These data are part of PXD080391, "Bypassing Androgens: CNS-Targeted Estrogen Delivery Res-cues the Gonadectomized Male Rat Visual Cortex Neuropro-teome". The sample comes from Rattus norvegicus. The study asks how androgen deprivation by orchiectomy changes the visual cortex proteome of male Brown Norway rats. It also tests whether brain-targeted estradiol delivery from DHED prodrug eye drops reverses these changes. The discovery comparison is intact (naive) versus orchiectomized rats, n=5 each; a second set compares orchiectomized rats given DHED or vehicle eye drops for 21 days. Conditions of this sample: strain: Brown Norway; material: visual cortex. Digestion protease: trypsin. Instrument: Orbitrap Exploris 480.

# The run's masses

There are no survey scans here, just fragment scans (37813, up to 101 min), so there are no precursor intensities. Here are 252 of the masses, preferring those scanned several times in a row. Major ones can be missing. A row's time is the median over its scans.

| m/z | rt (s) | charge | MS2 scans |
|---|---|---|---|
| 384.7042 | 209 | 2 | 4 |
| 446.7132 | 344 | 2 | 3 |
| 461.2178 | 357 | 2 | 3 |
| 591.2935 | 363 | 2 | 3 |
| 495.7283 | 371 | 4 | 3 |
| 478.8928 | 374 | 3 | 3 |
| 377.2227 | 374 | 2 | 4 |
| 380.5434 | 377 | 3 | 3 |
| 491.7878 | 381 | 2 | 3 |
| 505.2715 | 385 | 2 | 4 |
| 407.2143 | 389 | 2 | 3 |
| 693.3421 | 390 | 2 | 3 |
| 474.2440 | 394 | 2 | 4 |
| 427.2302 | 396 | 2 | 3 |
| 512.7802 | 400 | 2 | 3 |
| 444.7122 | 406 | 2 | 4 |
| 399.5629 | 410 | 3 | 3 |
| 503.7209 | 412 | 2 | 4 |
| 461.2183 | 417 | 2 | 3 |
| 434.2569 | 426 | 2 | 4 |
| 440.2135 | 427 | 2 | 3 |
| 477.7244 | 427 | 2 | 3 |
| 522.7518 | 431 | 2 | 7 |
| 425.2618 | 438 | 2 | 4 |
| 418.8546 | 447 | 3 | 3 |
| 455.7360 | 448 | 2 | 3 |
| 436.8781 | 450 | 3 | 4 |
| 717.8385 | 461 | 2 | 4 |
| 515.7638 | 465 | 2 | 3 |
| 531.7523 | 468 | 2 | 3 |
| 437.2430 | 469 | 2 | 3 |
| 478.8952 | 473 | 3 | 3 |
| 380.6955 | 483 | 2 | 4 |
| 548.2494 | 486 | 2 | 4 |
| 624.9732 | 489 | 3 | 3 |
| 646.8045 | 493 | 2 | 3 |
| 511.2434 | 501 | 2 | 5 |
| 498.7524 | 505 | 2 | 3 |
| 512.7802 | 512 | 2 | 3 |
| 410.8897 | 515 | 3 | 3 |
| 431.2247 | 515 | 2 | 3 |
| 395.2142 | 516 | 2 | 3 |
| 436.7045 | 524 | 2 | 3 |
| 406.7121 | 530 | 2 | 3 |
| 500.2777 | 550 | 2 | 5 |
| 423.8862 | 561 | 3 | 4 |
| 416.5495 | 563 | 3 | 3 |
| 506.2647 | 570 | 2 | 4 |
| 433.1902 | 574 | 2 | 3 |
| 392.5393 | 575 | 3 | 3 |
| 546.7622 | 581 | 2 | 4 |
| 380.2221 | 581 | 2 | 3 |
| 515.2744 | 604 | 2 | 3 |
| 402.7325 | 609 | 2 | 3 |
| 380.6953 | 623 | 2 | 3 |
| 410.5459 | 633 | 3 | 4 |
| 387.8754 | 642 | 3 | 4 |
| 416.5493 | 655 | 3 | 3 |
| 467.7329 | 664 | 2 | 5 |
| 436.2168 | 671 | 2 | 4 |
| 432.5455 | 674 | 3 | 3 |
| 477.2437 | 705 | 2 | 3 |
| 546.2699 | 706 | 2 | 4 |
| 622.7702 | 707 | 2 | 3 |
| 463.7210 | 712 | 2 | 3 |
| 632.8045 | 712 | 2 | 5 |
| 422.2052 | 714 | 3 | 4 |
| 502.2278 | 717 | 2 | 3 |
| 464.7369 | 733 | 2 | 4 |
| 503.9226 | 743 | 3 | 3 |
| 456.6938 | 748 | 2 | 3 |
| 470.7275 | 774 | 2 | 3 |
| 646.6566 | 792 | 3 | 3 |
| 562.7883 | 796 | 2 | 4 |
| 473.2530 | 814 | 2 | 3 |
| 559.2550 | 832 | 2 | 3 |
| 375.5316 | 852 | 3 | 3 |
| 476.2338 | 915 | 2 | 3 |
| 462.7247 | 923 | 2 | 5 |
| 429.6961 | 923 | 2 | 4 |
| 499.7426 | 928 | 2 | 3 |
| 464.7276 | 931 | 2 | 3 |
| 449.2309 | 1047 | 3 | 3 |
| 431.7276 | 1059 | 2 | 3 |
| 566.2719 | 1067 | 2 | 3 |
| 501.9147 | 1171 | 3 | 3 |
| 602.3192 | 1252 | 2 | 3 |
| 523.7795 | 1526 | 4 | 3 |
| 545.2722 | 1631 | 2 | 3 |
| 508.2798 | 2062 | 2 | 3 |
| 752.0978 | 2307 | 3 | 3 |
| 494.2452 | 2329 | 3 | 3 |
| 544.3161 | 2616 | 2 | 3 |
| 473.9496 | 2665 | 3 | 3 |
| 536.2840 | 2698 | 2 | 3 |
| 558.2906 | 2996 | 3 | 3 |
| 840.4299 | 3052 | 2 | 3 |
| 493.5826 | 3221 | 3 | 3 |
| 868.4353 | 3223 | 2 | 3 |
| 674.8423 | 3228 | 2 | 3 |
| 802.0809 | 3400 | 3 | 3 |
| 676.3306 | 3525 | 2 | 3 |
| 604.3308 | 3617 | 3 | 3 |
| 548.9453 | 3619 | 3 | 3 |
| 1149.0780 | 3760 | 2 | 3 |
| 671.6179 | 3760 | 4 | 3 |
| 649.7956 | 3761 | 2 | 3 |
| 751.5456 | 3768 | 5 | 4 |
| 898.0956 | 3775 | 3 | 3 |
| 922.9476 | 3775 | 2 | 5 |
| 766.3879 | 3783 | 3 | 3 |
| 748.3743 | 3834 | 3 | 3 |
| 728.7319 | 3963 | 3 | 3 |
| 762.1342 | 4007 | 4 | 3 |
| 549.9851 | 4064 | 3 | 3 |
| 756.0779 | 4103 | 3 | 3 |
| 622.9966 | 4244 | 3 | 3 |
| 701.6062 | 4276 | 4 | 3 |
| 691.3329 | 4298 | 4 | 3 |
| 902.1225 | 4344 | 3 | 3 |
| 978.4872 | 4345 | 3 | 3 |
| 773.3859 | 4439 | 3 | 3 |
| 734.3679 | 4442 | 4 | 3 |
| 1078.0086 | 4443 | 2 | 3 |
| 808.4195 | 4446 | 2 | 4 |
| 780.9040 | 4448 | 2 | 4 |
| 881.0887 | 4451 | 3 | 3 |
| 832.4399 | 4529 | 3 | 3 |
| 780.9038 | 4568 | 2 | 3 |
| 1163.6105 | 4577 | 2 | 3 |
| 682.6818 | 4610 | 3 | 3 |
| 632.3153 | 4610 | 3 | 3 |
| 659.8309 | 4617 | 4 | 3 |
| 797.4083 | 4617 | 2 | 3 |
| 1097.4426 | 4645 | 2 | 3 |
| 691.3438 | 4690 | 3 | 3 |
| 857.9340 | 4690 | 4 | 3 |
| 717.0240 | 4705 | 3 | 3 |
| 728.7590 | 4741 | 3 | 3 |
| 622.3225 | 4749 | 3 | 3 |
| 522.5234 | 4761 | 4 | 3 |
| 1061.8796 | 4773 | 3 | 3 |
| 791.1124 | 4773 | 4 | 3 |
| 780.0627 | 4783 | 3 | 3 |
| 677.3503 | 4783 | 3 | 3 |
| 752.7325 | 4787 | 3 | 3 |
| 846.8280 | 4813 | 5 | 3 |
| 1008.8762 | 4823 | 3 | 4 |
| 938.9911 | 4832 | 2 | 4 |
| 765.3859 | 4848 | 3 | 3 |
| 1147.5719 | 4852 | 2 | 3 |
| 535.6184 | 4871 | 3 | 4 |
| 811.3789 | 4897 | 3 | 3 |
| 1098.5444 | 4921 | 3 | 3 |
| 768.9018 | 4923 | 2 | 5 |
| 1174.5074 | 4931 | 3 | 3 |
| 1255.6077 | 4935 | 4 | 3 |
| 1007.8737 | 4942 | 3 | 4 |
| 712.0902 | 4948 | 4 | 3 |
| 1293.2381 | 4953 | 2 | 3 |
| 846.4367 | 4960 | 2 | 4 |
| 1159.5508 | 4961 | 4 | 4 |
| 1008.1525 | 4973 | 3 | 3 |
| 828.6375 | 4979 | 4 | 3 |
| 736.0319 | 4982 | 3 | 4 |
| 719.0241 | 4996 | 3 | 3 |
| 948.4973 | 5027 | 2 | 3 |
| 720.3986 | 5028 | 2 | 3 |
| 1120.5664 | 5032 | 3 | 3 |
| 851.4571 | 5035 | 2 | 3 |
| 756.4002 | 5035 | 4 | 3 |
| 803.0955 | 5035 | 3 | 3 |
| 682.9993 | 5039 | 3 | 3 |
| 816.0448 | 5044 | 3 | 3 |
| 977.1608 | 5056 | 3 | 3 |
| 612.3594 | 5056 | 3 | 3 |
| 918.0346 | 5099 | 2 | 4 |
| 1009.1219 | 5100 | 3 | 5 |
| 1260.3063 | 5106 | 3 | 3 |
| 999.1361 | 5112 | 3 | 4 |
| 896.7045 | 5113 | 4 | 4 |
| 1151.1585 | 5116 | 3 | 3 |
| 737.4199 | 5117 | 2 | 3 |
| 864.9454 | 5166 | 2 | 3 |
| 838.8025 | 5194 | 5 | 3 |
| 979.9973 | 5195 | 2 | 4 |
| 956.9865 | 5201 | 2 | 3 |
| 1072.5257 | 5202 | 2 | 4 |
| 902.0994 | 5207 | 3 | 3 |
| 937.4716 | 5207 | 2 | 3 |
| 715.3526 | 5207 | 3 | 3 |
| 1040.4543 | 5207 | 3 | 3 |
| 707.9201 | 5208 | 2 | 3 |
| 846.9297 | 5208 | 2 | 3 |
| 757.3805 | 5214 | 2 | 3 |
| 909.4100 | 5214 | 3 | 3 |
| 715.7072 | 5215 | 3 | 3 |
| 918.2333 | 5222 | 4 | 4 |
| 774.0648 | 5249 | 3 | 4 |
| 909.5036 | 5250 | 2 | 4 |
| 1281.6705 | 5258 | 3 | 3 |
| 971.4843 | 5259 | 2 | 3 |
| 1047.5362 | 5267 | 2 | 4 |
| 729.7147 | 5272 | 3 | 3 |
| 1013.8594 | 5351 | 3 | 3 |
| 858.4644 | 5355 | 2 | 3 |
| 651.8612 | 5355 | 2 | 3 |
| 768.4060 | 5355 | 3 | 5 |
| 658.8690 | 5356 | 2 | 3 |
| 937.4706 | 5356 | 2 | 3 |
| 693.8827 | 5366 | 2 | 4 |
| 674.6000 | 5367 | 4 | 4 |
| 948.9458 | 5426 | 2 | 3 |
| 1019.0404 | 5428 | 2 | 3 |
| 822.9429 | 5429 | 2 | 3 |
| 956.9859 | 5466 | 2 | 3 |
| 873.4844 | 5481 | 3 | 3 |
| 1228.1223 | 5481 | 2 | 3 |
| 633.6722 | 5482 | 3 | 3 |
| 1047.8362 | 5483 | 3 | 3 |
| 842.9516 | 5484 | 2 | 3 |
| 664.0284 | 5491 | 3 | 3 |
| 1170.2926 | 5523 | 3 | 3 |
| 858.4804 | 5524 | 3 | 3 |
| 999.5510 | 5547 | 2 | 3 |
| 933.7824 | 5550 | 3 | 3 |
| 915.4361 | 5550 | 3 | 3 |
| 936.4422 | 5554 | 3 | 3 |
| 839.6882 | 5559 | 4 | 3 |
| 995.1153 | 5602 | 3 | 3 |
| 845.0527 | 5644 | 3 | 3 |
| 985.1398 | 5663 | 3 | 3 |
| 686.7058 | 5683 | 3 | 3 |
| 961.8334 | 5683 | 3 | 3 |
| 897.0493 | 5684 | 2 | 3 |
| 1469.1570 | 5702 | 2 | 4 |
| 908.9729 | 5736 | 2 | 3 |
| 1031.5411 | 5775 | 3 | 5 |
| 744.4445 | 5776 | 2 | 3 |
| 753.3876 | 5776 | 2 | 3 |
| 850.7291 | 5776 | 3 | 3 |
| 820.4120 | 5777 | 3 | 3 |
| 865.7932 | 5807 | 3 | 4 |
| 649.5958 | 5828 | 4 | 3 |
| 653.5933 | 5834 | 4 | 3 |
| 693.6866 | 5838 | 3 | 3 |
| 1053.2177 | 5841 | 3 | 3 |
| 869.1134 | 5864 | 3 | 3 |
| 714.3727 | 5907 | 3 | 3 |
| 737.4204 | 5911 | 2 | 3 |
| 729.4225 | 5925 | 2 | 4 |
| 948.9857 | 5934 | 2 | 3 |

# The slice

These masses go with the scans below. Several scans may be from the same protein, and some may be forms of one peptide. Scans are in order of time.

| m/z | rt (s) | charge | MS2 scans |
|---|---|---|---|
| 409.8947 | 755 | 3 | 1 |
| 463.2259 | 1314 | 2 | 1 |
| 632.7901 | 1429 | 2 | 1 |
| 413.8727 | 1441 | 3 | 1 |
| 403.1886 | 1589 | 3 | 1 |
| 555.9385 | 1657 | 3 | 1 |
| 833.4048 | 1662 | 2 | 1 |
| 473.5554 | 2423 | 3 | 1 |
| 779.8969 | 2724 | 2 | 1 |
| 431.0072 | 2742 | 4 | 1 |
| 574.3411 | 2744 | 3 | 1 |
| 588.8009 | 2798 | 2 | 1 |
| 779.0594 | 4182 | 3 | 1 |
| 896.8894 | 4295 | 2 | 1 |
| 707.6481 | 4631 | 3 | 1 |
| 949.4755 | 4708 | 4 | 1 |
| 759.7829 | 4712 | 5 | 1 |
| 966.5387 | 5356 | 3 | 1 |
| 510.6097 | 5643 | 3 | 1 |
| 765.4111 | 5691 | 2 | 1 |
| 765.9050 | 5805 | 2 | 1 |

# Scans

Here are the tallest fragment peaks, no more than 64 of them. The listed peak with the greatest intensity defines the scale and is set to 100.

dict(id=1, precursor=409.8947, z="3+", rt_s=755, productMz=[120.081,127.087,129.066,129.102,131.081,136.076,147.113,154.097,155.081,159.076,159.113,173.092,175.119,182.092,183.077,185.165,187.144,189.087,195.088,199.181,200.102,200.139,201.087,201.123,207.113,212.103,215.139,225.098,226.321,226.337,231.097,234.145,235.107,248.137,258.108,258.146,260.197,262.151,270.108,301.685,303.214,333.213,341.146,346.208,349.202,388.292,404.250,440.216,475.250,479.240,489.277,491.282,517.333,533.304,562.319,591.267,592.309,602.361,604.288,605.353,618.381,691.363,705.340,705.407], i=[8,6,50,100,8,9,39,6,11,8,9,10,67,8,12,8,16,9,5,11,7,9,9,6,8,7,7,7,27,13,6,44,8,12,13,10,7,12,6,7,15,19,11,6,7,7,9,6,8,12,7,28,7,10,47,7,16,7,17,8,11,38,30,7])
Proposed sequence: AQHSVSTEKIK
Probability correct: 0.90
Source protein: 14 kDa phosphohistidine phosphatase (Phpt1, A6JT83)
Peak identities: 147.113 is y1 | 260.197 is y2 | 388.292 is y3 | 517.333 is y4 | 618.381 is y5 | 705.407 is y6 | 200.102 is b2 | 129.102 is y1-H2O | 182.092 is b2-H2O | 183.077 is b2-NH3
Likely interfering peptide: GAEASAVSK (2+, m/z 410.21): 129.066 is b2 | 234.145 is y2 | 258.108 is b3 | 333.213 is y3 | 404.250 is y4 | 491.282 is y5 | 562.319 is y6 | 691.363 is y7

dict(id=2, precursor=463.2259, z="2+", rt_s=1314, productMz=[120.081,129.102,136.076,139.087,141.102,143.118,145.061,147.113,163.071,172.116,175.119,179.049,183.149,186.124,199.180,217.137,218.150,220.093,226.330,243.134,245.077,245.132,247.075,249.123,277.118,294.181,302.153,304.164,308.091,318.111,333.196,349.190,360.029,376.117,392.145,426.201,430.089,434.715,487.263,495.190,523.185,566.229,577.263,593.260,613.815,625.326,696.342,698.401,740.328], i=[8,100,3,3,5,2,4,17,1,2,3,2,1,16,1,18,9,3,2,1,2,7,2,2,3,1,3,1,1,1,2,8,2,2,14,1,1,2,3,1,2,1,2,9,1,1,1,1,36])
Proposed sequence: GKFEDMAK
Probability correct: 0.99
Source protein: High mobility group protein B1 (Hmgb1, P63159)
Peak identities: 147.113 is y1 | 218.150 is y2 | 349.190 is y3 | 593.260 is y5 | 740.328 is y6 | 434.715 is y7^2+ | 186.124 is b2 | 333.196 is b3 | 577.263 is b5 | 129.102 is y1-H2O | 426.201 is y7-NH3^2+ | 318.111 is int(DMA) | 376.117 is int(EDM) | 392.145 is int(FED) | 523.185 is int(FEDM) | 120.081 is imm(F)

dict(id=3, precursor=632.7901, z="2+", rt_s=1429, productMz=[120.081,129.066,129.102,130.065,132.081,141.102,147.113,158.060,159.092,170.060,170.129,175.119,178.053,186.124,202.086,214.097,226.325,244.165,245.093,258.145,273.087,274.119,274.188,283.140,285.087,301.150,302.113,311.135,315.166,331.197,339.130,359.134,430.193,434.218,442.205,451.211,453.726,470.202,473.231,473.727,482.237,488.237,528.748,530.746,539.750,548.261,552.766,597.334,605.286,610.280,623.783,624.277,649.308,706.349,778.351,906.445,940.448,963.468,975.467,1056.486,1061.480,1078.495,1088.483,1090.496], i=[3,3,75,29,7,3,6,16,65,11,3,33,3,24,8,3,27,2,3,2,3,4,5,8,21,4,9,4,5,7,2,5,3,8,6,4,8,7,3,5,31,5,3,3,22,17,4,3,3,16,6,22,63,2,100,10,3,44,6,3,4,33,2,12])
Proposed sequence: WDGKETNC(+57.02)VR
Probability correct: 0.99
Source protein: Fatty acid-binding protein, brain (Fabp7, P55051)
Peak identities: 175.119 is y1 | 274.188 is y2 | 434.218 is y3 | 548.261 is y4 | 649.308 is y5 | 778.351 is y6 | 906.445 is y7 | 453.726 is y7^2+ | 963.468 is y8 | 482.237 is y8^2+ | 1078.495 is y9 | 539.750 is y9^2+ | 302.113 is b2 | 359.134 is b3 | 473.231 is y8-H2O^2+ | 473.727 is y8-NH3^2+ | 530.746 is y9-H2O^2+ | 470.202 is b4-NH3 | 274.119 is a2 | 623.783 is precursor-H2O^2+ | 624.277 is precursor-NH3^2+ | 186.124 is int(GK) | 258.145 is int(KE) | 301.150 is int(DGK) | 315.166 is int(GKE) | 430.193 is int(DGKE) | 159.092 is imm(W)

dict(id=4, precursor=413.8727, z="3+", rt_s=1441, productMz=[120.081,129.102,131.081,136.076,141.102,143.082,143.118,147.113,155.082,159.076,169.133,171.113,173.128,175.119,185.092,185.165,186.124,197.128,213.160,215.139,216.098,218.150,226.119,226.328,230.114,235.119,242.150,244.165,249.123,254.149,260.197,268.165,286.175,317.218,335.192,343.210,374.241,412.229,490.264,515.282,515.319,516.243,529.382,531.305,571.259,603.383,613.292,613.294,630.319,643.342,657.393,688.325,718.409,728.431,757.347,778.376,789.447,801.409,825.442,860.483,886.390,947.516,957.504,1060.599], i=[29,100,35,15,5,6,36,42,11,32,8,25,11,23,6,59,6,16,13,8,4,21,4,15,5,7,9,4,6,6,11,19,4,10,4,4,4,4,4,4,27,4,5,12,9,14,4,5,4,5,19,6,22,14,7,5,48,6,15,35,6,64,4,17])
Proposed sequence: GKFEDMAKADK
Probability correct: 0.90
Source protein: High mobility group protein B1 (Hmgb1, P63159)
Peak identities: 147.113 is y1 | 778.376 is y7 | 186.124 is b2 | 129.102 is y1-H2O | 515.282 is y5-NH3 | 120.081 is imm(F)
Likely interfering peptide: VAAAPGTLK (2+, m/z 414.25): 171.113 is b2 | 242.150 is b3 | 260.197 is y2 | 515.319 is y5 | 657.393 is y7 | 728.431 is y8

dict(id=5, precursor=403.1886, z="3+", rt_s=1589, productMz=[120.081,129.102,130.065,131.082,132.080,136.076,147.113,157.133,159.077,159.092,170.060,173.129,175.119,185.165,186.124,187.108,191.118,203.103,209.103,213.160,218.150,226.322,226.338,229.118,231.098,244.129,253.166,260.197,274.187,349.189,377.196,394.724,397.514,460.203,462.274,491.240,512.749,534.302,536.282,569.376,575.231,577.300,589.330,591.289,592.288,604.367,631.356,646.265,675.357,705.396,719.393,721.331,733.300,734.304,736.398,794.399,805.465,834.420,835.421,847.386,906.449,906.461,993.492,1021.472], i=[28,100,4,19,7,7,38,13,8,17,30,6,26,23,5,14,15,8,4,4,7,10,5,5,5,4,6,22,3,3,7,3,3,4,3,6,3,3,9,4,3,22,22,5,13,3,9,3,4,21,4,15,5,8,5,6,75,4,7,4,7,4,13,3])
Relative to scan 3, the neutral mass is about 57.02 Da lighter. The peaks in common include scan 3's y1 and y2. Shifted by that mass: scan 3's y3 to 377.196, y4 to 491.240, y5 to 592.288, y6 to 721.331, y8 to 906.449.
Proposed sequence: WDGKETNCVR
Probability correct: 0.90
Source protein: Fatty acid-binding protein, brain (Fabp7, P55051)
Peak identities: 175.119 is y1 | 274.187 is y2 | 377.196 is y3 | 491.240 is y4 | 592.288 is y5 | 721.331 is y6 | 906.449 is y8 | 1021.472 is y9 | 397.514 is precursor-NH3^3+ | 159.092 is imm(W)

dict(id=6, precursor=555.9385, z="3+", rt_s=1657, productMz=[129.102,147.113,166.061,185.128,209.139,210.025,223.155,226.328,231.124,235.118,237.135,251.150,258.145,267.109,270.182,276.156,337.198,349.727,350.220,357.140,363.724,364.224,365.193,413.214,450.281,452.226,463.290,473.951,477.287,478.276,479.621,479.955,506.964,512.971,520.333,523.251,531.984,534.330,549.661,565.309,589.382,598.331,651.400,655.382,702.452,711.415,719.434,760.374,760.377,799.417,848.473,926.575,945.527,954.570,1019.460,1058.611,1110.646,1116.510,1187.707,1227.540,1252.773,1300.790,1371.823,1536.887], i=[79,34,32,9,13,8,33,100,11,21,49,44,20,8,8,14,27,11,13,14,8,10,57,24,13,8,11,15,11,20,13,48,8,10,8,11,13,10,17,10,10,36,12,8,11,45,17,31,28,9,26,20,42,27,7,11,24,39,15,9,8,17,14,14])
Proposed sequence: VHLAEPSGDPAREC(+57.02)K
Probability correct: 0.90
Source protein: 14 kDa phosphohistidine phosphatase (Phpt1, A6JT83)
Peak identities: 147.113 is y1 | 760.377 is y6 | 1019.460 is y9 | 1116.510 is y10 | 237.135 is b2 | 350.220 is b3 | 129.102 is y1-H2O | 1227.540 is y11-H2O | 209.139 is a2
Likely interfering peptide: AGVHIKLPHLGKHEK (3+, m/z 555.33): 276.156 is y2 | 365.193 is b4 | 413.214 is y3 | 478.276 is b5 | 598.331 is y5 | 711.415 is y6 | 848.473 is y7 | 945.527 is y8 | 1058.611 is y9

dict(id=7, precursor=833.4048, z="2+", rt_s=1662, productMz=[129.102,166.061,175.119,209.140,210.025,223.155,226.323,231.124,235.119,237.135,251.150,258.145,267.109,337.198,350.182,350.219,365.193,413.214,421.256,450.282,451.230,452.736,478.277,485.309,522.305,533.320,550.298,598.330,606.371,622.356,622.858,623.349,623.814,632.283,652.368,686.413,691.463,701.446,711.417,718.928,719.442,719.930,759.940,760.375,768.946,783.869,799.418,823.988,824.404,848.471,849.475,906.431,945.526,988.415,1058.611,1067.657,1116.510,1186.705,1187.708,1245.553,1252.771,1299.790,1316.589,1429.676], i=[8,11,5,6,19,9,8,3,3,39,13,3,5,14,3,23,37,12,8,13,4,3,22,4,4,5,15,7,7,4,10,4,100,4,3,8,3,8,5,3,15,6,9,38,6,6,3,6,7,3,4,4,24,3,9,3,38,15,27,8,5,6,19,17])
The same neutral mass as scan 6, at another charge and at about the same time. The peaks in common include that scan's b2, b3, y6 and y10.
Proposed sequence: VHLAEPSGDPAREC(+57.02)K
Probability correct: 0.90
Source protein: 14 kDa phosphohistidine phosphatase (Phpt1, A6JT83)
Peak identities: 760.375 is y6 | 1116.510 is y10 | 1245.553 is y11 | 1316.589 is y12 | 1429.676 is y13 | 783.869 is y14^2+ | 237.135 is b2 | 350.219 is b3 | 421.256 is b4 | 550.298 is b5 | 906.431 is b9 | 129.102 is y1-H2O | 209.140 is a2 | 522.305 is a5 | 824.404 is precursor-H2O^2+ | 451.230 is int(HLAE)
Likely interfering peptide: AGVHIKLPHLGKHEK (2+, m/z 832.49): 365.193 is b4 | 413.214 is y3 | 478.277 is b5 | 598.330 is y5 | 606.371 is b6 | 711.417 is y6 | 848.471 is y7 | 945.526 is y8 | 1058.611 is y9 | 1186.705 is y10 | 1299.790 is y11

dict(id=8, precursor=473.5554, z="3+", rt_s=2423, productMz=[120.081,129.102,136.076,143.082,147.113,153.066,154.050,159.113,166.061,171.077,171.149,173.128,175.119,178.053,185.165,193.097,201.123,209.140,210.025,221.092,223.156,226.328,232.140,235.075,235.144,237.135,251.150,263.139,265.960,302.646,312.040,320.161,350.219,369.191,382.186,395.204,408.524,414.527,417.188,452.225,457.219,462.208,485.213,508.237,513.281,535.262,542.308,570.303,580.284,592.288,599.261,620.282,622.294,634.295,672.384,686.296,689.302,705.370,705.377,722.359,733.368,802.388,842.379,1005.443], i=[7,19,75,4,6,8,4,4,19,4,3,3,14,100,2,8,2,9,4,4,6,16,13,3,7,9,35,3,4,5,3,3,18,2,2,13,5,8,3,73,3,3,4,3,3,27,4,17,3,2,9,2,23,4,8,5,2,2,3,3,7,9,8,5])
Proposed sequence: IHVYGYSM(+15.99)GYGR
Probability correct: 0.99
Source protein: 14 kDa phosphohistidine phosphatase (Phpt1, A6JT83)
Peak identities: 175.119 is y1 | 232.140 is y2 | 395.204 is y3 | 452.225 is y4 | 599.261 is y5 | 686.296 is y6 | 251.150 is b2 | 350.219 is b3 | 513.281 is b4 | 570.303 is b5 | 733.368 is b6 | 535.262 is y5-CH4SO | 622.294 is y6-CH4SO | 842.379 is y8-CH4SO | 1005.443 is y9-CH4SO | 802.388 is b7-H2O | 223.156 is a2 | 542.308 is a5 | 705.370 is a6 | 193.097 is int(YG-CO) | 209.140 is int(HV-CO) | 221.092 is int(YG) | 235.075 is int(SM(+15.99)) | 235.144 is int(VY-CO) | 237.135 is int(HV) | 263.139 is int(VY) | 320.161 is int(VYG) | 457.219 is int(HVYG) | 136.076 is imm(Y)

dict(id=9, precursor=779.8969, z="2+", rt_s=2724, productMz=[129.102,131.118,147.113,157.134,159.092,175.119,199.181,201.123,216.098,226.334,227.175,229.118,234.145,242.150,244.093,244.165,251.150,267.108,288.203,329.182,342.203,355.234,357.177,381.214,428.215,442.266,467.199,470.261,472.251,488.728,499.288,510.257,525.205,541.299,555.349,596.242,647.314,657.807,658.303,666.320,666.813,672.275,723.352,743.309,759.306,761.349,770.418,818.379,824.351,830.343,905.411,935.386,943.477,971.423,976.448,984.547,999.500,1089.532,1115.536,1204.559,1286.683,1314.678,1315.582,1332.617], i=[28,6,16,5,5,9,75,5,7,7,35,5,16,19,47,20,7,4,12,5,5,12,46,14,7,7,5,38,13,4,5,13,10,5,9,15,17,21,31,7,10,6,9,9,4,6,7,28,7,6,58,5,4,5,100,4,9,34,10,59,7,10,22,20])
Proposed sequence: ILQDIASGNHEFSK
Probability correct: 0.99
Source protein: NADH-ubiquinone oxidoreductase 75 kDa subunit, mitochondrial (Ndufs1, Q66HF1)
Peak identities: 147.113 is y1 | 234.145 is y2 | 381.214 is y3 | 510.257 is y4 | 647.314 is y5 | 818.379 is y7 | 905.411 is y8 | 976.448 is y9 | 488.728 is y9^2+ | 1089.532 is y10 | 1204.559 is y11 | 1332.617 is y12 | 666.813 is y12^2+ | 723.352 is y13^2+ | 227.175 is b2 | 355.234 is b3 | 470.261 is b4 | 129.102 is y1-H2O | 1315.582 is y12-NH3 | 657.807 is y12-H2O^2+ | 658.303 is y12-NH3^2+ | 199.181 is a2 | 442.266 is a4 | 201.123 is int(DI-CO) | 216.098 is int(ASG) | 229.118 is int(DI) | 242.150 is int(LQ) | 244.093 is int(QD) | 267.108 is int(HE) | 329.182 is int(IASG) | 357.177 is int(LQD) | 428.215 is int(QDIA)

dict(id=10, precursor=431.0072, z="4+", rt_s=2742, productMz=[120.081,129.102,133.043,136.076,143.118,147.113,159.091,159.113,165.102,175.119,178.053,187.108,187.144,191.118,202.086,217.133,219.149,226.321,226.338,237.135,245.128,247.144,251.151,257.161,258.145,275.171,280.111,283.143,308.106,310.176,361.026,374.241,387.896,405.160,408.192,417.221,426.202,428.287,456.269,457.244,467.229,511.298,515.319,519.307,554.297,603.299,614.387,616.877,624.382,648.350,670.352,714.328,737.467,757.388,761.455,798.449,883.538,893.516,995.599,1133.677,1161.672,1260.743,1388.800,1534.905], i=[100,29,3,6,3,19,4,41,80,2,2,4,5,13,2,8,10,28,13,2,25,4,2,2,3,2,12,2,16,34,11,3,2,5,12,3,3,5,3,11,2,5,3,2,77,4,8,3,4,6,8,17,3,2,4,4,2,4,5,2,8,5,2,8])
Proposed sequence: SVIRLDGDKLIHVQK
Probability correct: 0.90
Source protein: Fatty acid-binding protein, brain (Fabp7, P55051)
Peak identities: 147.113 is y1 | 275.171 is y2 | 374.241 is y3 | 511.298 is y4 | 624.382 is y5 | 737.467 is y6 | 519.307 is y9^2+ | 1534.905 is y13 | 187.108 is b2 | 129.102 is y1-H2O | 257.161 is y2-H2O | 258.145 is y2-NH3 | 159.113 is a2

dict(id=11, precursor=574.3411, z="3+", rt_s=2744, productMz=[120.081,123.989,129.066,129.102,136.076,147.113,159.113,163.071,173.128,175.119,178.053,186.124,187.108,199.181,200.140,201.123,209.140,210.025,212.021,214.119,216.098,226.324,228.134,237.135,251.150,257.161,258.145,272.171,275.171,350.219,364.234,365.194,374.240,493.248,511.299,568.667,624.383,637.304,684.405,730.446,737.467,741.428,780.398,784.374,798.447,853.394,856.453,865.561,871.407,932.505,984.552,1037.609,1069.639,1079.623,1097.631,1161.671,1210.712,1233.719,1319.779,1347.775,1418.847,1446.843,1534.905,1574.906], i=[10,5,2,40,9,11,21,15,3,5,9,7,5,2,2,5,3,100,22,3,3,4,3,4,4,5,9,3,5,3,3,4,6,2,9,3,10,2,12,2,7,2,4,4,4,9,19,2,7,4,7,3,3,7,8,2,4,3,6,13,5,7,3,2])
The same neutral mass as scan 10, at another charge and at about the same time. Shared peaks include scan 10's b2, y1, y2, y3, y4, y5, y6 and y13.
Proposed sequence: SVIRLDGDKLIHVQK
Probability correct: 0.99
Source protein: Fatty acid-binding protein, brain (Fabp7, P55051)
Peak identities: 147.113 is y1 | 275.171 is y2 | 374.240 is y3 | 511.299 is y4 | 624.383 is y5 | 737.467 is y6 | 865.561 is y7 | 1037.609 is y9 | 1534.905 is y13 | 187.108 is b2 | 684.405 is b6 | 741.428 is b7 | 856.453 is b8 | 984.552 is b9 | 1097.631 is b10 | 1210.712 is b11 | 1347.775 is b12 | 1446.843 is b13 | 1574.906 is b14 | 129.102 is y1-H2O | 257.161 is y2-H2O | 258.145 is y2-NH3 | 1079.623 is b10-H2O | 159.113 is a2 | 1069.639 is a10 | 1319.779 is a12 | 1418.847 is a13 | 568.667 is precursor-NH3^3+ | 350.219 is int(IHV) | 364.234 is int(LIH) | 365.194 is int(HVQ)

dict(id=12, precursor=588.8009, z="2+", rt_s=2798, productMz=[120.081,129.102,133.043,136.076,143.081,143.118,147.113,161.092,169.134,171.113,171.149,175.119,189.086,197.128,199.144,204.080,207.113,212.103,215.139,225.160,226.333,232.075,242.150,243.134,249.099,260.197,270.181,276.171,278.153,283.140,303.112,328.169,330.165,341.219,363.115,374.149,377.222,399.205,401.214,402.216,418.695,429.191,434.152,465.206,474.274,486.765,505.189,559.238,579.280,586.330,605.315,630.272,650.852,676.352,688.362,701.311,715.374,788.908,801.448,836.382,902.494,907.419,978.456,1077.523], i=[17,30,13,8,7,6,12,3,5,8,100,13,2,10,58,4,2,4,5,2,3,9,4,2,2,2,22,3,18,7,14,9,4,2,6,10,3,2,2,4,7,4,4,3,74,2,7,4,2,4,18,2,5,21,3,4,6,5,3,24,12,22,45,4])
Proposed sequence: VVAAC(+57.02)AMPVMK
Probability correct: 0.99
Source protein: NADH-ubiquinone oxidoreductase 75 kDa subunit, mitochondrial (Ndufs1, Q66HF1)
Peak identities: 147.113 is y1 | 278.153 is y2 | 377.222 is y3 | 474.274 is y4 | 605.315 is y5 | 676.352 is y6 | 836.382 is y7 | 418.695 is y7^2+ | 907.419 is y8 | 978.456 is y9 | 1077.523 is y10 | 199.144 is b2 | 270.181 is b3 | 341.219 is b4 | 129.102 is y1-H2O | 330.165 is y6-NH3^2+ | 171.149 is a2 | 143.081 is int(AA) | 143.118 is int(VA-CO) | 169.134 is int(PV-CO) | 171.113 is int(VA) | 197.128 is int(PV) | 204.080 is int(AC(+57.02)-CO) | 232.075 is int(AC(+57.02)) | 242.150 is int(VAA) | 303.112 is int(AAC(+57.02)) | 328.169 is int(MPV) | 363.115 is int(C(+57.02)AM) | 374.149 is int(AAC(+57.02)A) | 399.205 is int(AMPV) | 434.152 is int(AC(+57.02)AM) | 133.043 is imm(C(cam))

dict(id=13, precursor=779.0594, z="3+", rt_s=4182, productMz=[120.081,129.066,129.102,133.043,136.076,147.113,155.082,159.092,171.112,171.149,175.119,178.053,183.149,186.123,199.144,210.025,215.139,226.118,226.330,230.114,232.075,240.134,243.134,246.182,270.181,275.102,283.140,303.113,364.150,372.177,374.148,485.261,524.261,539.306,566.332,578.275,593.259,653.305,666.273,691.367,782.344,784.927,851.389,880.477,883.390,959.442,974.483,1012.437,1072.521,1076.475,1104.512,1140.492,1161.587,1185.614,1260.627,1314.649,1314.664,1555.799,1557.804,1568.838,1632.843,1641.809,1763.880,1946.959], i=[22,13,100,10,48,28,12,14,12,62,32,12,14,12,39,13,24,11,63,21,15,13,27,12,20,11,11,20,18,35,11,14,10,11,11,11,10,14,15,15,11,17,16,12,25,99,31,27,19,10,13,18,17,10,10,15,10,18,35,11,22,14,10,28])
Against scan 12, the neutral mass is about 1158.57 Da heavier. The peaks in common include that scan's b2, b3 and y1. Moved by the same mass: that scan's y4 to 1632.843 (y14 here), y5 to 1763.880 (y15 here).
Proposed sequence: VVAAC(+57.02)AMPVM(+15.99)KGWNILTNSEK
Probability correct: 0.85
Runners-up: something unlisted 0.15
Source protein: NADH-ubiquinone oxidoreductase 75 kDa subunit, mitochondrial (Ndufs1, Q66HF1)
Peak identities: 147.113 is y1 | 578.275 is y5 | 691.367 is y6 | 1161.587 is y10 | 1632.843 is y14 | 1763.880 is y15 | 199.144 is b2 | 270.181 is b3 | 129.102 is y1-H2O | 230.114 is y4-H2O^2+ | 1568.838 is y14-CH4SO | 171.149 is a2 | 133.043 is imm(C(cam)) | 159.092 is imm(W)
Likely interfering peptide: ELEIIPLQRDDES (2+, m/z 778.89): 243.134 is b2 | 372.177 is b3 | 485.261 is b4 | 959.442 is y8 | 1072.521 is y9 | 1185.614 is y10 | 1314.649 is y11

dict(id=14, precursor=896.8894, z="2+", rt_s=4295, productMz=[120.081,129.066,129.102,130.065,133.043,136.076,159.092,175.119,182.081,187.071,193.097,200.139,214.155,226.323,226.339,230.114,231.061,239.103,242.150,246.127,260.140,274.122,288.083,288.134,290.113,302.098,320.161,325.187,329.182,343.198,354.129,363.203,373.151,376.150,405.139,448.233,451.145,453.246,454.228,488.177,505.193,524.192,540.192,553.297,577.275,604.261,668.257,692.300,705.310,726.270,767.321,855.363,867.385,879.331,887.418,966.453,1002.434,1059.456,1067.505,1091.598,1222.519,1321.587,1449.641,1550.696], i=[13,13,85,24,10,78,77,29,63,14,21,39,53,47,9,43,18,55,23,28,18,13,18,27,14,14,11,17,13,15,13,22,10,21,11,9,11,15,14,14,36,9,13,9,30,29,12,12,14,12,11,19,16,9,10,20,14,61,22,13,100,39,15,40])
Proposed sequence: AKYPDYEVTWADDGY
Probability correct: 0.99
Source protein: 14 kDa phosphohistidine phosphatase (Phpt1, A6JT83)
Peak identities: 182.081 is y1 | 239.103 is y2 | 354.129 is y3 | 540.192 is y5 | 726.270 is y6 | 200.139 is b2 | 363.203 is b3 | 867.385 is b7 | 966.453 is b8 | 1067.505 is b9 | 451.145 is y4-H2O | 288.083 is int(DDG) | 302.098 is int(ADD) | 373.151 is int(WAD) | 376.150 is int(YPD) | 488.177 is int(WADD) | 505.193 is int(PDYE) | 604.261 is int(PDYEV) | 705.310 is int(PDYEVT) | 136.076 is imm(Y) | 159.092 is imm(W)
Likely interfering peptide: QITQVYGFYDEC(+57.02)LR (2+, m/z 896.42): 175.119 is y1 | 242.150 is b2 | 343.198 is b3 | 448.233 is y3 | 577.275 is y4 | 692.300 is y5 | 855.363 is y6 | 1002.434 is y7 | 1059.456 is y8 | 1222.519 is y9 | 1321.587 is y10 | 1449.641 is y11 | 1550.696 is y12

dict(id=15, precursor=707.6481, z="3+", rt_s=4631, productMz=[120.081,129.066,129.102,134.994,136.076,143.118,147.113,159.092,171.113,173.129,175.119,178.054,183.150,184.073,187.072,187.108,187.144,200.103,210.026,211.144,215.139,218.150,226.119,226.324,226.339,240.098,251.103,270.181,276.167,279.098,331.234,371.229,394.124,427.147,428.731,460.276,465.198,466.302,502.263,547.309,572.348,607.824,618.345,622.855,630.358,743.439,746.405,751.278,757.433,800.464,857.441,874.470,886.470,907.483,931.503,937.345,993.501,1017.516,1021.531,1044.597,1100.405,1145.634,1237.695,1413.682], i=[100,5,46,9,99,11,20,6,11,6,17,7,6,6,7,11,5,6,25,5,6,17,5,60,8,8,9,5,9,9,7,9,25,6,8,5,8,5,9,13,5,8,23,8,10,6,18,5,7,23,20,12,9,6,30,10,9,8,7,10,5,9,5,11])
Proposed sequence: YDDVEEAN(+0.98)YFQQASELAK
Probability correct: 0.90
Source protein: NADH-ubiquinone oxidoreductase 75 kDa subunit, mitochondrial (Ndufs1, Q66HF1)
Peak identities: 147.113 is y1 | 218.150 is y2 | 331.234 is y3 | 460.276 is y4 | 547.309 is y5 | 618.345 is y6 | 746.405 is y7 | 874.470 is y8 | 1021.531 is y9 | 279.098 is b2 | 394.124 is b3 | 751.278 is b6 | 937.345 is b8 | 1100.405 is b9 | 129.102 is y1-H2O | 857.441 is y8-NH3 | 428.731 is y8-H2O^2+ | 502.263 is y9-H2O^2+ | 251.103 is a2 | 187.072 is int(AN(+0.98)) | 200.103 is int(QA) | 120.081 is imm(F) | 136.076 is imm(Y)

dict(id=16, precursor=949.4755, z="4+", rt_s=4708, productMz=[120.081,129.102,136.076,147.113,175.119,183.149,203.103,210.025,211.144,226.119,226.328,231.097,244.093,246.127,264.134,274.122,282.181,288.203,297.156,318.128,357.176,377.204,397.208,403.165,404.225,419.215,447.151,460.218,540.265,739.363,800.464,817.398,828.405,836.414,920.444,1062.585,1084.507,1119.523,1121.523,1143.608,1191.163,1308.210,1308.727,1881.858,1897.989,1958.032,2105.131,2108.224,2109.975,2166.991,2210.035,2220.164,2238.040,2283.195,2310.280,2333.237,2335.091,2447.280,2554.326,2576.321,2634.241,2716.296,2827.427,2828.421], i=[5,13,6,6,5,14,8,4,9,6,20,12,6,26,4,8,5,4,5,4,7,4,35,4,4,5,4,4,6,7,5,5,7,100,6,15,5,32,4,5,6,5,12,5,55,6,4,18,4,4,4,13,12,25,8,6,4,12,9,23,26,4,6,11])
Proposed sequence: QDLPKDC(+57.02)FIVYQGHHGDVGAPIADVILPGAAYTEK
Probability correct: 0.90
Source protein: NADH-ubiquinone oxidoreductase 75 kDa subunit, mitochondrial (Ndufs1, Q66HF1)
Peak identities: 147.113 is y1 | 377.204 is y3 | 540.265 is y4 | 739.363 is y7 | 836.414 is y8 | 1062.585 is y10 | 244.093 is b2 | 357.176 is b3 | 2109.975 is b18 | 2166.991 is b19 | 2238.040 is b20 | 1119.523 is b20^2+ | 2335.091 is b21 | 2634.241 is b24 | 129.102 is y1-H2O | 2716.296 is b25-NH3 | 2210.035 is a20 | 226.119 is int(GAP) | 282.181 is int(API) | 297.156 is int(PGAA) | 397.208 is int(PIAD) | 460.218 is int(PGAAY) | 120.081 is imm(F) | 136.076 is imm(Y)

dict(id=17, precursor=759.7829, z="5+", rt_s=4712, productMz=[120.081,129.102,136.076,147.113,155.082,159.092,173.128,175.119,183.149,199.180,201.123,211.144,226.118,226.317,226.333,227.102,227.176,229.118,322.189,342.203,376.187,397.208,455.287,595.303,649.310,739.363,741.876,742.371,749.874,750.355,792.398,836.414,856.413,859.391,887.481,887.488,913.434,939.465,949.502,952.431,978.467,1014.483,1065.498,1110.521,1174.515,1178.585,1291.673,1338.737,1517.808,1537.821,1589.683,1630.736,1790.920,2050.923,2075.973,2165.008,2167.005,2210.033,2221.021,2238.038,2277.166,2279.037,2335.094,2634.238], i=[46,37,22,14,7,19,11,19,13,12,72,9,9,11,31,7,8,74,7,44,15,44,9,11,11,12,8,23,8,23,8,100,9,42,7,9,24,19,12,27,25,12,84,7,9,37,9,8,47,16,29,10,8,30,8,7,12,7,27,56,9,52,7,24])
Same neutral mass as scan 16, at another charge and at about the same time. Shared peaks include scan 16's b19, b20, b21, b24, y1, y7 and y8.
Proposed sequence: QDLPKDC(+57.02)FIVYQGHHGDVGAPIADVILPGAAYTEK
Probability correct: 0.60
Runners-up: something unlisted 0.40
Source protein: NADH-ubiquinone oxidoreductase 75 kDa subunit, mitochondrial (Ndufs1, Q66HF1), if the peptide is right
Peak identities: 147.113 is y1 | 739.363 is y7 | 836.414 is y8 | 949.502 is y9 | 2167.005 is b19 | 2238.038 is b20 | 2335.094 is b21 | 2634.238 is b24 | 129.102 is y1-H2O | 2221.021 is b20-NH3 | 1110.521 is b20-H2O^2+ | 2210.033 is a20 | 226.118 is int(GAP) | 397.208 is int(PIAD) | 120.081 is imm(F) | 136.076 is imm(Y)
Likely interfering peptide: DLFWKGDKDC(+57.02)TGNFC(+57.02)LFR (3+, m/z 760.35): 175.119 is y1 | 229.118 is b2 | 322.189 is y2 | 376.187 is b3 | 595.303 is y4 | 742.371 is y5 | 856.413 is y6 | 913.434 is y7 | 1014.483 is y8 | 1174.515 is y9 | 1589.683 is y13 | 2050.923 is y16

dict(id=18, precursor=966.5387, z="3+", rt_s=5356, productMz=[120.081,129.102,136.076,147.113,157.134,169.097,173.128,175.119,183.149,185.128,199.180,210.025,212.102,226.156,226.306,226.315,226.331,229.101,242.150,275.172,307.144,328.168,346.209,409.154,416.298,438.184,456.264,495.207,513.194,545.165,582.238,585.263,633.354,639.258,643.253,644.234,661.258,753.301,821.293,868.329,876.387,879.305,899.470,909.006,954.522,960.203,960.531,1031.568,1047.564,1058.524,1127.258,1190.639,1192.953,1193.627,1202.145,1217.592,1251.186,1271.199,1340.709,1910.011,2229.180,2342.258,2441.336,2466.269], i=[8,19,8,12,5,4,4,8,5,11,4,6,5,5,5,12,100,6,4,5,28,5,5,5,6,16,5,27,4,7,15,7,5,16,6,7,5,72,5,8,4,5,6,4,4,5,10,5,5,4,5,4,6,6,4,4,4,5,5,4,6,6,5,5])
Proposed sequence: KPMVVLGSSALQRDDGAAILAAVSSIAQK with an M+1 precursor
Probability correct: 0.90
Source protein: NADH-ubiquinone oxidoreductase 75 kDa subunit, mitochondrial (Ndufs1, Q66HF1)
Peak identities: 147.113 is y1 | 275.172 is y2 | 346.209 is y3 | 633.354 is y6 | 2229.180 is y23 | 2342.258 is y24 | 2441.336 is y25 | 226.156 is b2 | 456.264 is b4 | 1910.011 is b19 | 1047.564 is b21^2+ | 129.102 is y1-H2O | 960.203 is precursor-H2O^3+ | 960.531 is precursor-NH3^3+

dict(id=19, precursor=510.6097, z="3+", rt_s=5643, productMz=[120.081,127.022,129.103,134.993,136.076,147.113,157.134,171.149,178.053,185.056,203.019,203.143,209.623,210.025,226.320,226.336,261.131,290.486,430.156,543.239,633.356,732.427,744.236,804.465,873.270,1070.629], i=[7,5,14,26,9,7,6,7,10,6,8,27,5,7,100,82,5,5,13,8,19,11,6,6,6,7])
Proposed sequence: DDGAAILAAVSSIAQK
Probability correct: 0.90
Source protein: NADH-ubiquinone oxidoreductase 75 kDa subunit, mitochondrial (Ndufs1, Q66HF1)
Peak identities: 147.113 is y1 | 633.356 is y6 | 732.427 is y7 | 430.156 is b5 | 543.239 is b6 | 129.103 is y1-H2O

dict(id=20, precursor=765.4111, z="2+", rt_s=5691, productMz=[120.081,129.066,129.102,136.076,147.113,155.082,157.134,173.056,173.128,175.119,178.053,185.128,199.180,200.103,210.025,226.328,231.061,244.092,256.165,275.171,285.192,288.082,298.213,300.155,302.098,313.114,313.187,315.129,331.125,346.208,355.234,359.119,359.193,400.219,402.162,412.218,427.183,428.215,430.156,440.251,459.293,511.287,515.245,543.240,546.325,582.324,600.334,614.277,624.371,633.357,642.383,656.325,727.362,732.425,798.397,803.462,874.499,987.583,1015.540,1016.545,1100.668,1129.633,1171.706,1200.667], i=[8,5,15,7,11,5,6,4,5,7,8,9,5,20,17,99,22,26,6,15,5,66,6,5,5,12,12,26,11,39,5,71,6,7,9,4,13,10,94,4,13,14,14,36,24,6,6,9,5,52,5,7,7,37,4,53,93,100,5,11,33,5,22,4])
The same neutral mass as scan 19, in a different charge state. Shared peaks include that scan's b5, b6, y1, y6 and y7.
Proposed sequence: DDGAAILAAVSSIAQK
Probability correct: 0.99
Source protein: NADH-ubiquinone oxidoreductase 75 kDa subunit, mitochondrial (Ndufs1, Q66HF1)
Peak identities: 147.113 is y1 | 275.171 is y2 | 346.208 is y3 | 459.293 is y4 | 546.325 is y5 | 633.357 is y6 | 732.425 is y7 | 803.462 is y8 | 874.499 is y9 | 987.583 is y10 | 1100.668 is y11 | 1171.706 is y12 | 231.061 is b2 | 288.082 is b3 | 359.119 is b4 | 430.156 is b5 | 543.240 is b6 | 656.325 is b7 | 727.362 is b8 | 798.397 is b9 | 129.102 is y1-H2O | 331.125 is a4 | 402.162 is a5 | 515.245 is a6 | 129.066 is int(GA) | 157.134 is int(AI-CO) | 173.056 is int(DG) | 185.128 is int(AI) | 200.103 is int(AQ) | 244.092 is int(DGA) | 256.165 is int(AAI) | 298.213 is int(AIL) | 313.187 is int(IAQ) | 315.129 is int(DGAA) | 355.234 is int(LAAV) | 359.193 is int(SSIA) | 400.219 is int(SIAQ)

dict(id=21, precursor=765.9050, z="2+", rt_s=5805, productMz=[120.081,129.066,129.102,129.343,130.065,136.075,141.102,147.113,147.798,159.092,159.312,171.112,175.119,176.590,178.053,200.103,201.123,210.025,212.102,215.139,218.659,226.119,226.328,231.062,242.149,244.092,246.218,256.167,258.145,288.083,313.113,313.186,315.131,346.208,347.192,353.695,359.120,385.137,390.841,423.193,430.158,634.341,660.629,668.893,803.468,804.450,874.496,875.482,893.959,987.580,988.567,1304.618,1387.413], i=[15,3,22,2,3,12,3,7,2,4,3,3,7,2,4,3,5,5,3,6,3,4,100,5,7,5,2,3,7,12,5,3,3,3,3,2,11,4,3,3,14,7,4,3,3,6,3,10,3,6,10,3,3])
Compared with scan 20, this peptide measures about 0.99 Da heavier. Recurring here: scan 20's b2, b3, b4, b5 and y1. Moved by the same mass: that scan's y3 to 347.192, y6 to 634.341, y8 to 804.450, y9 to 875.482, y10 to 988.567.
Proposed sequence: DDGAAILAAVSSIAQ(+0.98)K
Probability correct: 0.90
Source protein: NADH-ubiquinone oxidoreductase 75 kDa subunit, mitochondrial (Ndufs1, Q66HF1)
Peak identities: 147.113 is y1 | 347.192 is y3 | 634.341 is y6 | 804.450 is y8 | 875.482 is y9 | 988.567 is y10 | 231.062 is b2 | 288.083 is b3 | 359.120 is b4 | 430.158 is b5 | 129.102 is y1-H2O | 258.145 is y2-H2O | 200.103 is int(GAA) | 242.149 is int(AAV) | 244.092 is int(DGA) | 256.167 is int(AAI) | 313.186 is int(GAAI) | 315.131 is int(DGAA)

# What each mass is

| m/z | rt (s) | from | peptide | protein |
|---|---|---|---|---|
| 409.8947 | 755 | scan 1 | AQHSVSTEKIK | Phpt1 |
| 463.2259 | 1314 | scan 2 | GKFEDMAK | Hmgb1 |
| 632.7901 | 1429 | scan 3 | WDGKETNC(+57.02)VR | Fabp7 |
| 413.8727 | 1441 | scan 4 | GKFEDMAKADK | Hmgb1 |
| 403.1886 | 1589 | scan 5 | WDGKETNCVR | Fabp7 |
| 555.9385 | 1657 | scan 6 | VHLAEPSGDPAREC(+57.02)K | Phpt1 |
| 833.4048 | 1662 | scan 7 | VHLAEPSGDPAREC(+57.02)K | Phpt1 |
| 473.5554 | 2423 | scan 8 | IHVYGYSM(+15.99)GYGR | Phpt1 |
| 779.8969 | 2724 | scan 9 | ILQDIASGNHEFSK | Ndufs1 |
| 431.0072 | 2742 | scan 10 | SVIRLDGDKLIHVQK | Fabp7 |
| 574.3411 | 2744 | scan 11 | SVIRLDGDKLIHVQK | Fabp7 |
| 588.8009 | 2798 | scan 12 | VVAAC(+57.02)AMPVMK | Ndufs1 |
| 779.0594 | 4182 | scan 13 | VVAAC(+57.02)AMPVM(+15.99)KGWNILTNSEK | Ndufs1 |
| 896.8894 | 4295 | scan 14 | AKYPDYEVTWADDGY | Phpt1 |
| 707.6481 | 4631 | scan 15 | YDDVEEAN(+0.98)YFQQASELAK | Ndufs1 |
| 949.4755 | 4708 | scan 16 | QDLPKDC(+57.02)FIVYQGHHGDVGAPIADVILPGAAYTEK | Ndufs1 |
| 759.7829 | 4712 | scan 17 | QDLPKDC(+57.02)FIVYQGHHGDVGAPIADVILPGAAYTEK (uncertain) | Ndufs1, if the peptide is right |
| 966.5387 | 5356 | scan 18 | KPMVVLGSSALQRDDGAAILAAVSSIAQK with an M+1 precursor | Ndufs1 |
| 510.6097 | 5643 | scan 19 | DDGAAILAAVSSIAQK | Ndufs1 |
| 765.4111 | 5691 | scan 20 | DDGAAILAAVSSIAQK | Ndufs1 |
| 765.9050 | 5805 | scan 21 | DDGAAILAAVSSIAQ(+0.98)K | Ndufs1 |

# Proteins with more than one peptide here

- Scans 1, 6, 7, 8 and 14: 4 peptides of 14 kDa phosphohistidine phosphatase (Phpt1, A6JT83). These scans cover residues 26-40 and 87-124 of its 124 residues.
- Scans 2 and 4: 2 peptides of High mobility group protein B1 (Hmgb1, P63159). These scans cover residues 58-68 of its 215 residues.
- Scans 3, 5, 10 and 11: 2 peptides of Fatty acid-binding protein, brain (Fabp7, P55051). These scans cover residues 83-107 of its 132 residues.
- Scans 9, 12, 13, 15, 16, 18, 19, 20 and 21: 7 peptides of NADH-ubiquinone oxidoreductase 75 kDa subunit, mitochondrial (Ndufs1, Q66HF1). These scans cover residues 88-108, 451-464, 471-499, 558-592 and 656-673 of its 727 residues. Scan 17 may belong here too.